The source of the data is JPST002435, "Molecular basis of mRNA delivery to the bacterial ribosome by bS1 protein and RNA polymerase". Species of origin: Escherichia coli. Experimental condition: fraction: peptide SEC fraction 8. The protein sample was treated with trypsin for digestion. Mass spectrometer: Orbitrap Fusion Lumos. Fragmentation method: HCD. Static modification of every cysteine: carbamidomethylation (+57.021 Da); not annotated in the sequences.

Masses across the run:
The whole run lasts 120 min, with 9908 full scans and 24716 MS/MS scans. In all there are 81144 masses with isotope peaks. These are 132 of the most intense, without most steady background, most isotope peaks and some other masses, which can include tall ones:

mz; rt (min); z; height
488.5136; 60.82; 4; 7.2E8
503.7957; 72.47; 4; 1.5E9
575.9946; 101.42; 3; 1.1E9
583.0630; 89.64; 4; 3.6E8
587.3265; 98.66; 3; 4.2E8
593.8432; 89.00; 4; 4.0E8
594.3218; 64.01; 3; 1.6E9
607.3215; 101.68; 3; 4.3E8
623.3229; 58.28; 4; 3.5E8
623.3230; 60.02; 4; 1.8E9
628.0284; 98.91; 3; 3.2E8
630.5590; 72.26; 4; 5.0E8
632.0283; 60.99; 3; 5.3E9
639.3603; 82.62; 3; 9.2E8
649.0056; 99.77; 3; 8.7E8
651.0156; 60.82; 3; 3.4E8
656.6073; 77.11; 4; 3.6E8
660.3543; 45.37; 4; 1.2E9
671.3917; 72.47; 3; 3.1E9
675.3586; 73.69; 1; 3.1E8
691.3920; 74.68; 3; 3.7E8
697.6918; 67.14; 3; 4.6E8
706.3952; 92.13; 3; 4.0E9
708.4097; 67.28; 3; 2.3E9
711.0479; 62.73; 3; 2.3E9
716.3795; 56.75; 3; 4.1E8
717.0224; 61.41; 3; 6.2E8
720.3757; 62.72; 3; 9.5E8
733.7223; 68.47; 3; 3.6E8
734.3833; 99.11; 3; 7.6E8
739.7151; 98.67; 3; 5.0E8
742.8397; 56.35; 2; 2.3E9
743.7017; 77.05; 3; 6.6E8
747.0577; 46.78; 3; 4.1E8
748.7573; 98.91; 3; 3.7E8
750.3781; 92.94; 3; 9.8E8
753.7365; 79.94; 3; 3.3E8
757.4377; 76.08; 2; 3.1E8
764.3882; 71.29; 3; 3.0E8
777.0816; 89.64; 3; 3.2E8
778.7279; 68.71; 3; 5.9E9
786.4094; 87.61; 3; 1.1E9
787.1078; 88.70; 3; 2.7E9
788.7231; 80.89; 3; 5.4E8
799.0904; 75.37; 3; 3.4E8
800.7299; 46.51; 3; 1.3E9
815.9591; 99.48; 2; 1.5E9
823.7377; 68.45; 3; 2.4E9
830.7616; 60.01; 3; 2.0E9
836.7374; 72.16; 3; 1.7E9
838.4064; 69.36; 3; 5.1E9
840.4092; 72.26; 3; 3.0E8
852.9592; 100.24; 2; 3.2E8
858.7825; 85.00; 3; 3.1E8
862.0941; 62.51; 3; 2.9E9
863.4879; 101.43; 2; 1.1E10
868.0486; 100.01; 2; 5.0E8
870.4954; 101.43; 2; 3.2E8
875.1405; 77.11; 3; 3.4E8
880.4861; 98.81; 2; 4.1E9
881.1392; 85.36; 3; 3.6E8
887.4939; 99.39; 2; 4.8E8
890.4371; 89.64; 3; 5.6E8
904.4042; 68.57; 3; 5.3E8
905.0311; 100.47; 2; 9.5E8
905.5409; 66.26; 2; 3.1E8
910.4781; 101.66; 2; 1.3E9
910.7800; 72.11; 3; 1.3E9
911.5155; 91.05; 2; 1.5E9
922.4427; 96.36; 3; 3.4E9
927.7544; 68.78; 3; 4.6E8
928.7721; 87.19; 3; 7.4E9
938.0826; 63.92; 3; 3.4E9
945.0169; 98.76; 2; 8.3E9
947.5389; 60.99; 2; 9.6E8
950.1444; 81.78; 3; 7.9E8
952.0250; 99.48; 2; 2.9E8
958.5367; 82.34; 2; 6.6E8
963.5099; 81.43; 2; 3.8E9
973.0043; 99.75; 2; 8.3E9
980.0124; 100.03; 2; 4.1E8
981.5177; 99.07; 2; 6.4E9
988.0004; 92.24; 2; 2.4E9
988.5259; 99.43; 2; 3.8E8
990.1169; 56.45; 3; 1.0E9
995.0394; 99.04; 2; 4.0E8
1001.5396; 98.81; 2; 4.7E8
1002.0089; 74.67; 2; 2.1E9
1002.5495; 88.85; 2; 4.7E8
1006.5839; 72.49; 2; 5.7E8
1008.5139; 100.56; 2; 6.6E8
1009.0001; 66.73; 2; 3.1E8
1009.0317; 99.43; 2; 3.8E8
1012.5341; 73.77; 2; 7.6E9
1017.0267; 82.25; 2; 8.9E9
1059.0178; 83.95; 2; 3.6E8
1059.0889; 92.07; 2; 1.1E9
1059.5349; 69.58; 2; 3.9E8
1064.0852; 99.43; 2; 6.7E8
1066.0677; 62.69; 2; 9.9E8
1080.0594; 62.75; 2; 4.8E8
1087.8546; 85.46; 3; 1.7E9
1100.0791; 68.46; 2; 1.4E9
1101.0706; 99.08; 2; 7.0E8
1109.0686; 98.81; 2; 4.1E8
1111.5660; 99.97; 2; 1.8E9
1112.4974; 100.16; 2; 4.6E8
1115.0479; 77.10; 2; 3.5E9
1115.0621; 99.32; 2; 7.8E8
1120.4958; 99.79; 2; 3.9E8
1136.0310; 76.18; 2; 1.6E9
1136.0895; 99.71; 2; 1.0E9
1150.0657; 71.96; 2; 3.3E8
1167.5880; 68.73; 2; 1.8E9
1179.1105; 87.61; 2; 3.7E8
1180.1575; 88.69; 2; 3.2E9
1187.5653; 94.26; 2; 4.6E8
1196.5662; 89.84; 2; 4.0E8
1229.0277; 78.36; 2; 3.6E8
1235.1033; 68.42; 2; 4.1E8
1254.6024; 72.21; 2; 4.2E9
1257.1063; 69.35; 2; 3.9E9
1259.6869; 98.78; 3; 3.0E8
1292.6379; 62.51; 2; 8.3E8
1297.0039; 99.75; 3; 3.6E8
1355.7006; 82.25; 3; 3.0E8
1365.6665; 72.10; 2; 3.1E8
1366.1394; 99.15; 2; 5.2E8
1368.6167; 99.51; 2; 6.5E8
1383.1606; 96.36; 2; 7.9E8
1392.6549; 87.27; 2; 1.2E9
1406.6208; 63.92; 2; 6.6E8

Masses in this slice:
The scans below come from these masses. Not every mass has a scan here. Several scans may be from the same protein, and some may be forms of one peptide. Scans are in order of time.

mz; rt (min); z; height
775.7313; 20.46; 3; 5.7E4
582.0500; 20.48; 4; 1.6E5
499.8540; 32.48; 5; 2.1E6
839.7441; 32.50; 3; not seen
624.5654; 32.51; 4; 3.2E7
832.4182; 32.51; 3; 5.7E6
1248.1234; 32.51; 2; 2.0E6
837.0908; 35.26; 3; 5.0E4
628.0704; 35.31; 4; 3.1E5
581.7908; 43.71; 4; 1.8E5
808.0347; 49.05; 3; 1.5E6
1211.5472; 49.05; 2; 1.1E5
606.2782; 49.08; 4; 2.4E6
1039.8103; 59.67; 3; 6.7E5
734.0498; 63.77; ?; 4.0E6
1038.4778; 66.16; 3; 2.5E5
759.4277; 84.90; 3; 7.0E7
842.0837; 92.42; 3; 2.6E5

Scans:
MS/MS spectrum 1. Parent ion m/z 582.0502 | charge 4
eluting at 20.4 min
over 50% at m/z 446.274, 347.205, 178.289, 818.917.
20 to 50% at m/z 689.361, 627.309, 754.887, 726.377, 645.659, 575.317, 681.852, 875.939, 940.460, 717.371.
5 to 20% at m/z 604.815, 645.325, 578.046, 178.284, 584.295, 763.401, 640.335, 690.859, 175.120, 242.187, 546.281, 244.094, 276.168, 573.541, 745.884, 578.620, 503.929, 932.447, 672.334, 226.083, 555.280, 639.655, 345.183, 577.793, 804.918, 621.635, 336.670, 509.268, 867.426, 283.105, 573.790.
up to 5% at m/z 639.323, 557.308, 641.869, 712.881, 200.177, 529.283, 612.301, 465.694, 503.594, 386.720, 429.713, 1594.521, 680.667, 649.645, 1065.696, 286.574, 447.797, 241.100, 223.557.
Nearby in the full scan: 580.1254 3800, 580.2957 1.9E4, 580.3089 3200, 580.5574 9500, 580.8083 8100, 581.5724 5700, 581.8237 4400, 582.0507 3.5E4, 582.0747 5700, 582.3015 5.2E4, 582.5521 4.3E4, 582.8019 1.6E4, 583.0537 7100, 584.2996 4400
Plausible peptides: {"GLVVEAHHHEVATAGQNEVATR": 0.99}
Source protein: Glutamine synthetase (glnA, P0A9C7)
Ion assignments:
ion	m/z
y1	175.120
int. NE-H2O	226.083
a3	242.187
int. NE	244.094
y2	276.168
y6-NH3^2	336.670
y6^2	345.183
y3	347.205
y4	446.274
b15^3	503.594
b15^3 M+1	503.929
b16^3	546.281
b10^2	555.280
y5-H2O	557.308
y5	575.317
precursor-NH3^4	577.793
precursor-NH3^4 M+1	578.046
b17^3	584.295
b11^2	604.815
b18^3	627.309
b12^2	640.335
y6-NH3	672.334
b13-H2O^2	681.852
y6	689.361
b13^2	690.859
b14-H2O^2	717.371
b14^2	726.377
b15-H2O^2	745.884
b15^2	754.887
b16^2	818.917
b17-NH3^2	867.426
b17^2	875.939
b18^2	940.460

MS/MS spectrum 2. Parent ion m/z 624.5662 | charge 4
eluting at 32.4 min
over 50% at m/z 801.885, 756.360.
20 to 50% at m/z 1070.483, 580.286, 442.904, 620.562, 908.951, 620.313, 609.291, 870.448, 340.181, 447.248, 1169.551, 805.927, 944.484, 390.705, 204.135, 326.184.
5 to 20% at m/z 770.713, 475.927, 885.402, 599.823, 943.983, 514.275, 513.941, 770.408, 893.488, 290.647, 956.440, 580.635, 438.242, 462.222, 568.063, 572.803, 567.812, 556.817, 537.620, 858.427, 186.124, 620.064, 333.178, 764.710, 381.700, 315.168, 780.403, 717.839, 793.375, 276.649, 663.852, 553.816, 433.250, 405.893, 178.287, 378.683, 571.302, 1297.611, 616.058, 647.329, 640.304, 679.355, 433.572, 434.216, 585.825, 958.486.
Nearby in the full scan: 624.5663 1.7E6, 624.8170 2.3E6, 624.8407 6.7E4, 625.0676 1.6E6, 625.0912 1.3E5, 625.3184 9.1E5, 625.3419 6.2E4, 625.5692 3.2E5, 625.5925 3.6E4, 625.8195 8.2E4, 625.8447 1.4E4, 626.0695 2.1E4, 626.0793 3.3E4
Plausible peptides: {"GKEQHVTIPAHQVNAEFFEEGK": 0.99}
Source protein: Glutamine synthetase (glnA, P0A9C7)
Ion assignments:
ion	m/z
b2	186.124
y2	204.135
b5^2	290.647
b3	315.168
y3	333.178
b6^2	340.181
y6^2	378.683
b7-H2O^2	381.700
b7^2	390.705
int. PAHQ	434.216
b8-H2O^2	438.242
b12^3	442.904
b8^2	447.248
y4	462.222
b13^3	475.927
b14^3	513.941
b14^3 M+1	514.275
b15^3	537.620
b5	580.286
b16^3	580.635
b11^2	599.823
y5	609.291
precursor-H2O^4	620.064
precursor-NH3^4	620.313
precursor-NH3^4 M+1	620.562
y11-H2O^2	640.304
int. PAHQVN	647.329
b12^2	663.852
b6	679.355
y12^2	717.839
y6	756.360
b20^3	764.710
b14^2	770.408
y20^3	770.713
b7	780.403
y14-NH3^2	793.375
y14^2	801.885
b15^2	805.927
y15^2	858.427
b16^2	870.448
y7	885.402
b8	893.488
y16^2	908.951
b17^2	943.983
b17^2 M+1	944.484
y8	956.440
y17^2	958.486
y9	1070.483
y10	1169.551
y11	1297.611

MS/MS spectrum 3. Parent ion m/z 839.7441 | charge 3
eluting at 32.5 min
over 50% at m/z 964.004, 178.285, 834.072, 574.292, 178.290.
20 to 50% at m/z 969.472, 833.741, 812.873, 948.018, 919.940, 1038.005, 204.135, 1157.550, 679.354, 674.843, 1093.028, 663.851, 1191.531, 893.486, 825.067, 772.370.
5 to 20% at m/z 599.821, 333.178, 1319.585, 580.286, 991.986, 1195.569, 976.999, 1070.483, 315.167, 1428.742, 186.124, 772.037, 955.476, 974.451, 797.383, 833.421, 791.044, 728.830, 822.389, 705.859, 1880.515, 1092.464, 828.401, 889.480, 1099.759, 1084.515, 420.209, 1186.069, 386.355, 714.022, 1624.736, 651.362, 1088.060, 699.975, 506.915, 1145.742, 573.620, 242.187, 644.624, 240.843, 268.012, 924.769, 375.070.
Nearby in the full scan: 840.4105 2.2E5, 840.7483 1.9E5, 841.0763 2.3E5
Against scan 2, the neutral mass is about 21.97 Da heavier. Recurring here: scan 2's b3, b5, b6, b8, b11^2, b12^2, y2 and y3. Shifted by that mass, divided by the ion's charge: that scan's y9 to 1092.464, y10 to 1191.531, y11 to 1319.585, y12^2 to 728.830, y14^2 to 812.873.
Plausible peptides: {"GKEQHVTIPAHQVNAEFFEEGK + a sodium ion in place of a proton (+21.982 Da) (site open)": 0.90}
Source protein: Glutamine synthetase (glnA, P0A9C7)
Ion assignments:
ion	m/z
b2	186.124
y2	204.135
b3	315.167
y3	333.178
b5	580.286
b11^2	599.821
a6	651.362
b12^2	663.851
b6	679.354
y12^2	728.830
y14^2	812.873
precursor-H2O^3	833.741
precursor-NH3^3	834.072
b8	893.486
y16^2	919.940
y17^2	969.472
y18^2	1038.005
b19-NH3^2	1084.515
y9	1092.464
b19^2	1093.028
b20^2	1157.550
b21^2	1186.069
y10	1191.531
y11	1319.585
y14	1624.736

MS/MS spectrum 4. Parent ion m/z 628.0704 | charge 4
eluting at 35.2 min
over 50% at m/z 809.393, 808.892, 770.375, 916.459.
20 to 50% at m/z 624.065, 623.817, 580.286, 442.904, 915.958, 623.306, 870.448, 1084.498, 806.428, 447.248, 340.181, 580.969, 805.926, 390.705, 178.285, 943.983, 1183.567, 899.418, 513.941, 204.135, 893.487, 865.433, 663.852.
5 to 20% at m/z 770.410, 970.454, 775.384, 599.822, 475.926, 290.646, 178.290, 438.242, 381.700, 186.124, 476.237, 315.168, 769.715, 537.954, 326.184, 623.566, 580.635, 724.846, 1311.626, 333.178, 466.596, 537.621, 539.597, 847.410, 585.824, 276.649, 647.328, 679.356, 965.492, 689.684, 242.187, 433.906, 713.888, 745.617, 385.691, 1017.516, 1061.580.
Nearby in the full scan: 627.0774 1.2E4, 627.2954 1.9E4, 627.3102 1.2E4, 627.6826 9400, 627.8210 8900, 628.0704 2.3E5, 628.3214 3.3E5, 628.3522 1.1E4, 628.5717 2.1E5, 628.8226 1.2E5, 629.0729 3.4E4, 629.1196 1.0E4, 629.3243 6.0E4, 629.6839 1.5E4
Relative to scan 2, this peptide measures about 14.02 Da heavier. Recurring here: that scan's b14^3, b15^2, b15^3, b16^2, b16^3, b17^2, y2 and y3. Moved by the same mass, divided by the ion's charge: scan 2's y4 to 476.237, y5 to 623.306, y6 to 770.375, y6^2 to 385.691, y7 to 899.418.
Plausible peptides: {"GKEQHVTIPAHQVNAEFFE[Methyl]EGK": 0.85, "GKEQHVTIPAHQVNAEFFEE[Methyl]GK": 0.05}
Source protein: Glutamine synthetase (glnA, P0A9C7)
Ion assignments for the leading candidate:
ion	m/z
b2	186.124
y2	204.135
b5^2	290.646
b3	315.168
y3	333.178
b6^2	340.181
b7-H2O^2	381.700
y6^2	385.691
b7^2	390.705
b8-H2O^2	438.242
b12^3	442.904
b8^2	447.248
b13^3	475.926
y4	476.237
b14^3	513.941
b15^3	537.621
b15^3 M+1	537.954
y14^3	539.597
b5	580.286
b16^3	580.635
b11^2	599.822
y5	623.306
precursor-H2O^4	623.566
precursor-NH3^4	623.817
precursor-NH3^4 M+1	624.065
int. PAHQVN	647.328
b12^2	663.852
b6	679.356
y18^3	689.684
y12^2	724.846
y6	770.375
b14^2	770.410
y20^3	775.384
b15^2	805.926
b15^2 M+1	806.428
y14^2	808.892
y14^2 M+1	809.393
y15^2	865.433
b16^2	870.448
b8	893.487
y7	899.418
y16^2	915.958
y16^2 M+1	916.459
b17^2	943.983
y17^2	965.492
y8	970.454
b18^2	1017.516
b10	1061.580
y9	1084.498
y10	1183.567
y11	1311.626

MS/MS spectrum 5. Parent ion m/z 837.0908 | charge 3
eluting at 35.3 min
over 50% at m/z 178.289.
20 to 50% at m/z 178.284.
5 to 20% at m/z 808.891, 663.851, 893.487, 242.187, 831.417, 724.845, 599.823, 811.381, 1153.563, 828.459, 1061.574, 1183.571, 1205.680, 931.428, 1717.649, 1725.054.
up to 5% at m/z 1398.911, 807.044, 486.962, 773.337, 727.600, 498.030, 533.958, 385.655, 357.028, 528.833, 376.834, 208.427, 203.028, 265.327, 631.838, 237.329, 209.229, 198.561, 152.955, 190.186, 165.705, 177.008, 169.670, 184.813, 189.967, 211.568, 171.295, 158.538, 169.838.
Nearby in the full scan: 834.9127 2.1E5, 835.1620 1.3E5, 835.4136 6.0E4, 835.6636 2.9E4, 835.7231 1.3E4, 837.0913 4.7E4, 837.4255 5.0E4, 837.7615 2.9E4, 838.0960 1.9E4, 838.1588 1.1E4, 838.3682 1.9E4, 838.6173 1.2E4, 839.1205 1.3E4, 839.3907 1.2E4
Plausible peptides: {"GKEQHVTIPAHQVNAE[Methyl]FFEEGK": 0.10, "GKEQHVTIPAHQVNAEFFE[Methyl]EGK": 0.10, "GKEQHVTIPAHQVNAEFFEE[Methyl]GK": 0.10}
Source protein: Glutamine synthetase (glnA, P0A9C7), if the peptide is right
Ion assignments for the leading candidate:
ion	m/z
b11^2	599.823
b12^2	663.851
y12^2	724.845
y14^2	808.891
precursor-NH3^3	831.417
b8	893.487
b10	1061.574
b20^2	1153.563
y10	1183.571

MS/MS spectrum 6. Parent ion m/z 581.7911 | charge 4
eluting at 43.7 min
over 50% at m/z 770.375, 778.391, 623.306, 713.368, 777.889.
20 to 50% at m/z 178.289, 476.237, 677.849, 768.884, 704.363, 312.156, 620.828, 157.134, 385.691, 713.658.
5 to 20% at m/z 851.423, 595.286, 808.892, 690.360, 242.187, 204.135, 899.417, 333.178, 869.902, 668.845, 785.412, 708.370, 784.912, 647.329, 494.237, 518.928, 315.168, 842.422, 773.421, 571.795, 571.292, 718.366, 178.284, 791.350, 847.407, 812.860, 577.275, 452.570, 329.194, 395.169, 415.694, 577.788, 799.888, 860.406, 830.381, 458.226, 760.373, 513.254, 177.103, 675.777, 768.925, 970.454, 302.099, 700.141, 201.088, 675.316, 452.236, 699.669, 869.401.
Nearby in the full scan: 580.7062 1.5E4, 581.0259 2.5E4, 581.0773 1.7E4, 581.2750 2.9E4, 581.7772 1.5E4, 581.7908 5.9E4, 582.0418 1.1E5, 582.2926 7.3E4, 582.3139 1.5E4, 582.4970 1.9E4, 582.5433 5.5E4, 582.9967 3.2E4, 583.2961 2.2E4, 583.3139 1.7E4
Against scan 4, the neutral mass is about 185.12 Da lighter. The peaks in common include that scan's y3, y4, y5, y6, y6^2, y7, y8 and y14^2. Moved by the same mass, divided by the ion's charge: that scan's b5 to 395.169 (b3 here), b6 to 494.237 (b4 here), b8 to 708.370 (b6 here), b12^2 to 571.292 (b10^2 here), b14^2 to 677.849 (b12^2 here).
Plausible peptides: {"EQHVTIPAHQVNAEFFE[Methyl]EGK": 0.90}
Source protein: Glutamine synthetase (glnA, P0A9C7)
Ion assignments:
ion	m/z
int. AE	201.088
y2	204.135
y5^2	312.156
y3-H2O	315.168
y3	333.178
y6^2	385.691
b3	395.169
b12^3	452.236
b12^3 M+1	452.570
y4-H2O	458.226
y4	476.237
b4	494.237
b14^3	518.928
b10^2	571.292
b10^2 M+1	571.795
b5	595.286
b11^2	620.828
y5	623.306
int. PAHQVN	647.329
b12-H2O^2	668.845
b12^2	677.849
b6-H2O	690.360
b13-H2O^2	704.363
b6	708.370
b13^2	713.368
b14-H2O^2	768.884
y6	770.375
b14^2	777.889
b14^2 M+1	778.391
y14-H2O^2	799.888
y14^2	808.892
b15-H2O^2	842.422
b15^2	851.423
y7	899.417
y8	970.454

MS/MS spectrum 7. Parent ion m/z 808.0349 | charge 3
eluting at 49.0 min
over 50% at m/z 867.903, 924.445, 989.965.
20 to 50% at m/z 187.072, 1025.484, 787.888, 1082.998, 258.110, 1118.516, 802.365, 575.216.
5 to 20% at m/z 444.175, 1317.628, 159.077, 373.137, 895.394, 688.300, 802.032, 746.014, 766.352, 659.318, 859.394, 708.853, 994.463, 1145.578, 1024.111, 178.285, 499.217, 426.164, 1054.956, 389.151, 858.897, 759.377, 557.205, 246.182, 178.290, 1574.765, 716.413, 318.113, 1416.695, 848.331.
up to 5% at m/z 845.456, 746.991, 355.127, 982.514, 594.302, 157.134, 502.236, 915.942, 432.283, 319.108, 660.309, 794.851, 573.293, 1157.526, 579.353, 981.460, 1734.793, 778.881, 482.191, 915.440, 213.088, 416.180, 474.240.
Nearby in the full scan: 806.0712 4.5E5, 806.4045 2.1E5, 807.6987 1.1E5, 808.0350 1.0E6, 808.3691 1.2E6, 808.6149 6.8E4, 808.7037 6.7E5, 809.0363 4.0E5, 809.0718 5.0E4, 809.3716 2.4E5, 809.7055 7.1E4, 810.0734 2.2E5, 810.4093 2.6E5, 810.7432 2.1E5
Plausible peptides: {"GEADAMICGTVGDYHEHFSVVK": 0.99}
Source protein: NADP-dependent malic enzyme (maeB, P76558)
Ion assignments:
ion	m/z
a2	159.077
b2	187.072
y2	246.182
b3	258.110
int. DAM	318.113
int. CGT	319.108
b4-H2O	355.127
b4	373.137
int. ADAM	389.151
a5	416.180
b5-H2O	426.164
y4	432.283
b5	444.175
b6-H2O	557.205
y9^2	573.293
b6	575.216
y5	579.353
y11^2	659.318
a7	660.309
b7	688.300
y12^2	708.853
y6	716.413
y20^3	746.014
y13^2	759.377
y14-H2O^2	778.881
y14^2	787.888
precursor-H2O^3	802.032
precursor-NH3^3	802.365
y7	845.456
b8	848.331
y15-H2O^2	858.897
y15-NH3^2	859.394
y15^2	867.903
y16-H2O^2	915.440
y16-H2O^2 M+1	915.942
y16^2	924.445
y17-NH3^2	981.460
y8	982.514
y17^2	989.965
y18^2	1025.484
y19^2	1082.998
y20^2	1118.516
y9	1145.578
y11	1317.628
y12	1416.695
y14	1574.765
y15	1734.793

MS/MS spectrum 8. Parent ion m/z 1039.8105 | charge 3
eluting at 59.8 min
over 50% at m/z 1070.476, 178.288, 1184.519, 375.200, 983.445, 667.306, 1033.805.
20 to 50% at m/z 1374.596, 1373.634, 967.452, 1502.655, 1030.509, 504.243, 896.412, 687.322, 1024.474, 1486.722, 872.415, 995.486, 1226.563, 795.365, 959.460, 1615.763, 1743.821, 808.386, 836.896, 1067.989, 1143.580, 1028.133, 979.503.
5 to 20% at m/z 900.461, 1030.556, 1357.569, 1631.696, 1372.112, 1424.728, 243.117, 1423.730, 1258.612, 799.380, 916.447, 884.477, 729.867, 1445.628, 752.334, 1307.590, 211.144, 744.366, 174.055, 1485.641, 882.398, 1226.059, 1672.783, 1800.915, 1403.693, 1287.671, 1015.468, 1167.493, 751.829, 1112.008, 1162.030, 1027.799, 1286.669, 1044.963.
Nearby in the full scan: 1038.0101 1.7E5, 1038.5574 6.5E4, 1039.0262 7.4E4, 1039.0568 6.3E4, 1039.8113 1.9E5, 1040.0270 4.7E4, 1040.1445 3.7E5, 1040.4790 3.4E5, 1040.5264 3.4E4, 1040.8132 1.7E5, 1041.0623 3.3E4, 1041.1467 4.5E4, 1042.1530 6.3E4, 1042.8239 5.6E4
Plausible peptides: {"FGSSISGSHVAIDDIEGAW[Trp->Kynurenin]NSSTQYEGGNK": 0.90}
Source protein: Glutamine synthetase (glnA, P0A9C7)
Ion assignments:
ion	m/z
y4	375.200
y5	504.243
y6	667.306
b14^2	687.322
y14^2	751.829
y14^2 M+1	752.334
y7	795.365
b16-H2O^2	799.380
b16^2	808.386
b17^2	836.896
b18^2	872.415
y8	896.412
b10	959.460
b19^2	967.452
y9	983.445
b20-H2O^2	1015.468
b20^2	1024.474
precursor-H2O^3	1033.805
b21^2	1067.989
y10	1070.476
b12	1143.580
b23^2	1162.030
y11-NH3	1167.493
y11	1184.519
b24^2	1226.059
b24^2 M+1	1226.563
b13	1258.612
b25^2	1307.590
y12-NH3	1357.569
b26^2	1372.112
b14	1373.634
y12	1374.596
y13	1445.628
y14-NH3	1485.641
b15	1486.722
y14	1502.655
b16	1615.763
y15	1631.696
b17	1672.783
b18	1743.821

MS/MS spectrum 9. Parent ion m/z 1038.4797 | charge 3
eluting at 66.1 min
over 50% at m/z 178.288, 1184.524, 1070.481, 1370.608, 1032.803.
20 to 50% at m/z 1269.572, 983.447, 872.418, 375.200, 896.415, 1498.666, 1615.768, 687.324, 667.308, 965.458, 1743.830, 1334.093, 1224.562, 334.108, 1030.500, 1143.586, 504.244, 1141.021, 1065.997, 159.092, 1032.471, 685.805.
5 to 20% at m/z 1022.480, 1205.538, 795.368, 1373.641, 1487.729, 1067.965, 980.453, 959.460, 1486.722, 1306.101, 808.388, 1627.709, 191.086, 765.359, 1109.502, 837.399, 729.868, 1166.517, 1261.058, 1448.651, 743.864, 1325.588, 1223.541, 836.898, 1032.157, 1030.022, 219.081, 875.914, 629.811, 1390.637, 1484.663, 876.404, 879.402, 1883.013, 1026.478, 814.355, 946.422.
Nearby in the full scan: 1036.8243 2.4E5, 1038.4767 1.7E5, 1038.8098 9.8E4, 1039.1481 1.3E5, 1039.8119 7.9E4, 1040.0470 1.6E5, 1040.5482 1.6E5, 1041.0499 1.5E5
Compared with scan 8, this peptide measures about 3.99 Da lighter. The peaks in common include scan 8's y4, y5, y6, y7, y8, y9, y10 and y11. Moved by the same mass, divided by the ion's charge: that scan's b19^2 to 965.458, b20^2 to 1022.480, b21^2 to 1065.997, y12 to 1370.608, y14 to 1498.666.
Plausible peptides: {"FGSSISGSHVAIDDIEGAWNSSTQYEGGNK": 0.99}
Source protein: Glutamine synthetase (glnA, P0A9C7)
Ion assignments:
ion	m/z
W immonium	159.092
y4	375.200
y5	504.244
b13^2	629.811
y6	667.308
y12^2	685.805
b14^2	687.324
b15^2	743.864
y7	795.368
b16^2	808.388
y15^2	814.355
b17^2	836.898
b17^2 M+1	837.399
b18^2	872.418
y8	896.415
b10	959.460
b19^2	965.458
y9	983.447
b20^2	1022.480
b11	1030.500
precursor-H2O^3	1032.471
precursor-NH3^3	1032.803
b21^2	1065.997
y10	1070.481
b22^2	1109.502
b12	1143.586
y11-H2O	1166.517
y11	1184.524
y12	1370.608
b14	1373.641
b15	1486.722
b15 M+1	1487.729
y14	1498.666
b16	1615.768
y15	1627.709
b18	1743.830

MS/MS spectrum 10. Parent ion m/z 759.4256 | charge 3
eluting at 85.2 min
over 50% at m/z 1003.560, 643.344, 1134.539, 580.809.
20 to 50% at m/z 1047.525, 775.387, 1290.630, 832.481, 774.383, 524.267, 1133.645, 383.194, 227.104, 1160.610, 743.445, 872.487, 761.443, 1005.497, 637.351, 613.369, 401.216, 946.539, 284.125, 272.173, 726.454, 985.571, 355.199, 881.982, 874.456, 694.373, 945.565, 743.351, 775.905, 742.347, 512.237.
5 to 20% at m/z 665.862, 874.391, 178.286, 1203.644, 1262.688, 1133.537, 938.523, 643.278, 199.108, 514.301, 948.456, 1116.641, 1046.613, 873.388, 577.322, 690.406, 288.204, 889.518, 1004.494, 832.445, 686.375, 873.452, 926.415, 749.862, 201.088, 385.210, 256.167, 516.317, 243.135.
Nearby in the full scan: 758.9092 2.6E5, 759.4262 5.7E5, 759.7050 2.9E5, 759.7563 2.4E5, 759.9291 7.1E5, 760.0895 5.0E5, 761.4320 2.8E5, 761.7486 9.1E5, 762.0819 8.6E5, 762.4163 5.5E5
Plausible peptides: {"DLNNHSAPVVLLGGYIVLEPR": 0.90}
Source protein: Deoxyribose operon repressor (deoR, P0ACK7)
Ion assignments:
ion	m/z
int. EP-CO	199.108
int. EP	227.104
int. LE	243.135
y2	272.173
int. SAPV	355.199
y3	401.216
y4	514.301
b10^2	524.267
b11^2	580.809
y5	613.369
b12^2	637.351
b13^2	665.862
b14^2	694.373
y6	726.454
b15^2	775.905
b16^2	832.445
y7-NH3	872.487
b17^2	881.982
y7	889.518
b18^2	938.523
y8	946.539
b9	948.456
y9	1003.560
b10	1047.525
y10	1116.641
b11	1160.610

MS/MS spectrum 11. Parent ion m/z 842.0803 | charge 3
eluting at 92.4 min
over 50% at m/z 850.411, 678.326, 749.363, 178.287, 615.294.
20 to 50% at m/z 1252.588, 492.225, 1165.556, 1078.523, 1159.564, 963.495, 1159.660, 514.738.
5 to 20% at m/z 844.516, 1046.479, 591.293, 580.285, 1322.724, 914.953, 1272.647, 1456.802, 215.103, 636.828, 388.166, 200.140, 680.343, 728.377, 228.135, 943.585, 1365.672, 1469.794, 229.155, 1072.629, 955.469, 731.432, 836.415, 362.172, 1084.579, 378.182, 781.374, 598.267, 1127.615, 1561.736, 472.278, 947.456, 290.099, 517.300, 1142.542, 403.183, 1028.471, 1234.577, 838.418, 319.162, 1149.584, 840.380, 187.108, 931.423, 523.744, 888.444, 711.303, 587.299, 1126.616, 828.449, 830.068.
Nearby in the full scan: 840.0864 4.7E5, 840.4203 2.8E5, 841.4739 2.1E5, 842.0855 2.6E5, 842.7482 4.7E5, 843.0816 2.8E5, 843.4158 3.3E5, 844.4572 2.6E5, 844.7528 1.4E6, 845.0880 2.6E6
Plausible peptides: {"NLCNILCSALLSSDITASVNCAK": 0.75}
Ion assignments:
ion	m/z
int. SV	187.108
a2	200.140
b2	228.135
int. SSD	290.099
y3	378.182
b3	388.166
int. LSSD	403.183
y4	492.225
a5	587.299
y5	591.293
b5-NH3	598.267
b5	615.294
y6	678.326
b6	728.377
y7	749.363
y8	850.411
y18^2	955.469
y9	963.495
b9-H2O	1028.471
b9	1046.479
y10	1078.523
b10-NH3	1142.542
b10	1159.564
y11	1165.556
y12-H2O	1234.577
y12	1252.588
b11	1272.647
y13	1365.672
b14	1561.736

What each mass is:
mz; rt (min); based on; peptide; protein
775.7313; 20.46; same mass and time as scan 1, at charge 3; GLVVEAHHHEVATAGQNEVATR; glnA
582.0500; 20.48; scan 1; GLVVEAHHHEVATAGQNEVATR; glnA
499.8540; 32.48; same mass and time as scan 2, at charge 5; GKEQHVTIPAHQVNAEFFEEGK; glnA
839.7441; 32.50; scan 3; GKEQHVTIPAHQVNAEFFEEGK with a sodium ion in place of a proton (+21.982 Da) (unlocalised); glnA
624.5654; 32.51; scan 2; GKEQHVTIPAHQVNAEFFEEGK; glnA
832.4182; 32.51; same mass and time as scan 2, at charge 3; GKEQHVTIPAHQVNAEFFEEGK; glnA
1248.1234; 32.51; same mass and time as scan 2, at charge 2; GKEQHVTIPAHQVNAEFFEEGK; glnA
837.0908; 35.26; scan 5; GKEQHVTIPAHQVNAE[Methyl]FFEEGK (only a guess); glnA, if the peptide is right
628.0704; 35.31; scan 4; GKEQHVTIPAHQVNAEFFE[Methyl]EGK (site uncertain); glnA
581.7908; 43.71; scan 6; EQHVTIPAHQVNAEFFE[Methyl]EGK; glnA
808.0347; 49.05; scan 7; GEADAMICGTVGDYHEHFSVVK; maeB
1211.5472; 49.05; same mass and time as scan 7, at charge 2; GEADAMICGTVGDYHEHFSVVK; maeB
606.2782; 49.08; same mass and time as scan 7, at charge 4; GEADAMICGTVGDYHEHFSVVK; maeB
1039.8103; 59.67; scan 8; FGSSISGSHVAIDDIEGAW[Trp->Kynurenin]NSSTQYEGGNK; glnA
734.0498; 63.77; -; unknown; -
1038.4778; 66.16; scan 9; FGSSISGSHVAIDDIEGAWNSSTQYEGGNK; glnA
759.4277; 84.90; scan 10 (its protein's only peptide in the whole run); DLNNHSAPVVLLGGYIVLEPR; deoR (rests on one peptide)
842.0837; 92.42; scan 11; NLCNILCSALLSSDITASVNCAK (uncertain); -

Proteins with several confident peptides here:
- Scans 1, 2, 3, 4, 6, 8 and 9: 4 peptides of Glutamine synthetase (glnA, P0A9C7). These scans cover residues 27-48, 141-170 and 204-225 of its 469 residues. Scan 5 may belong here too.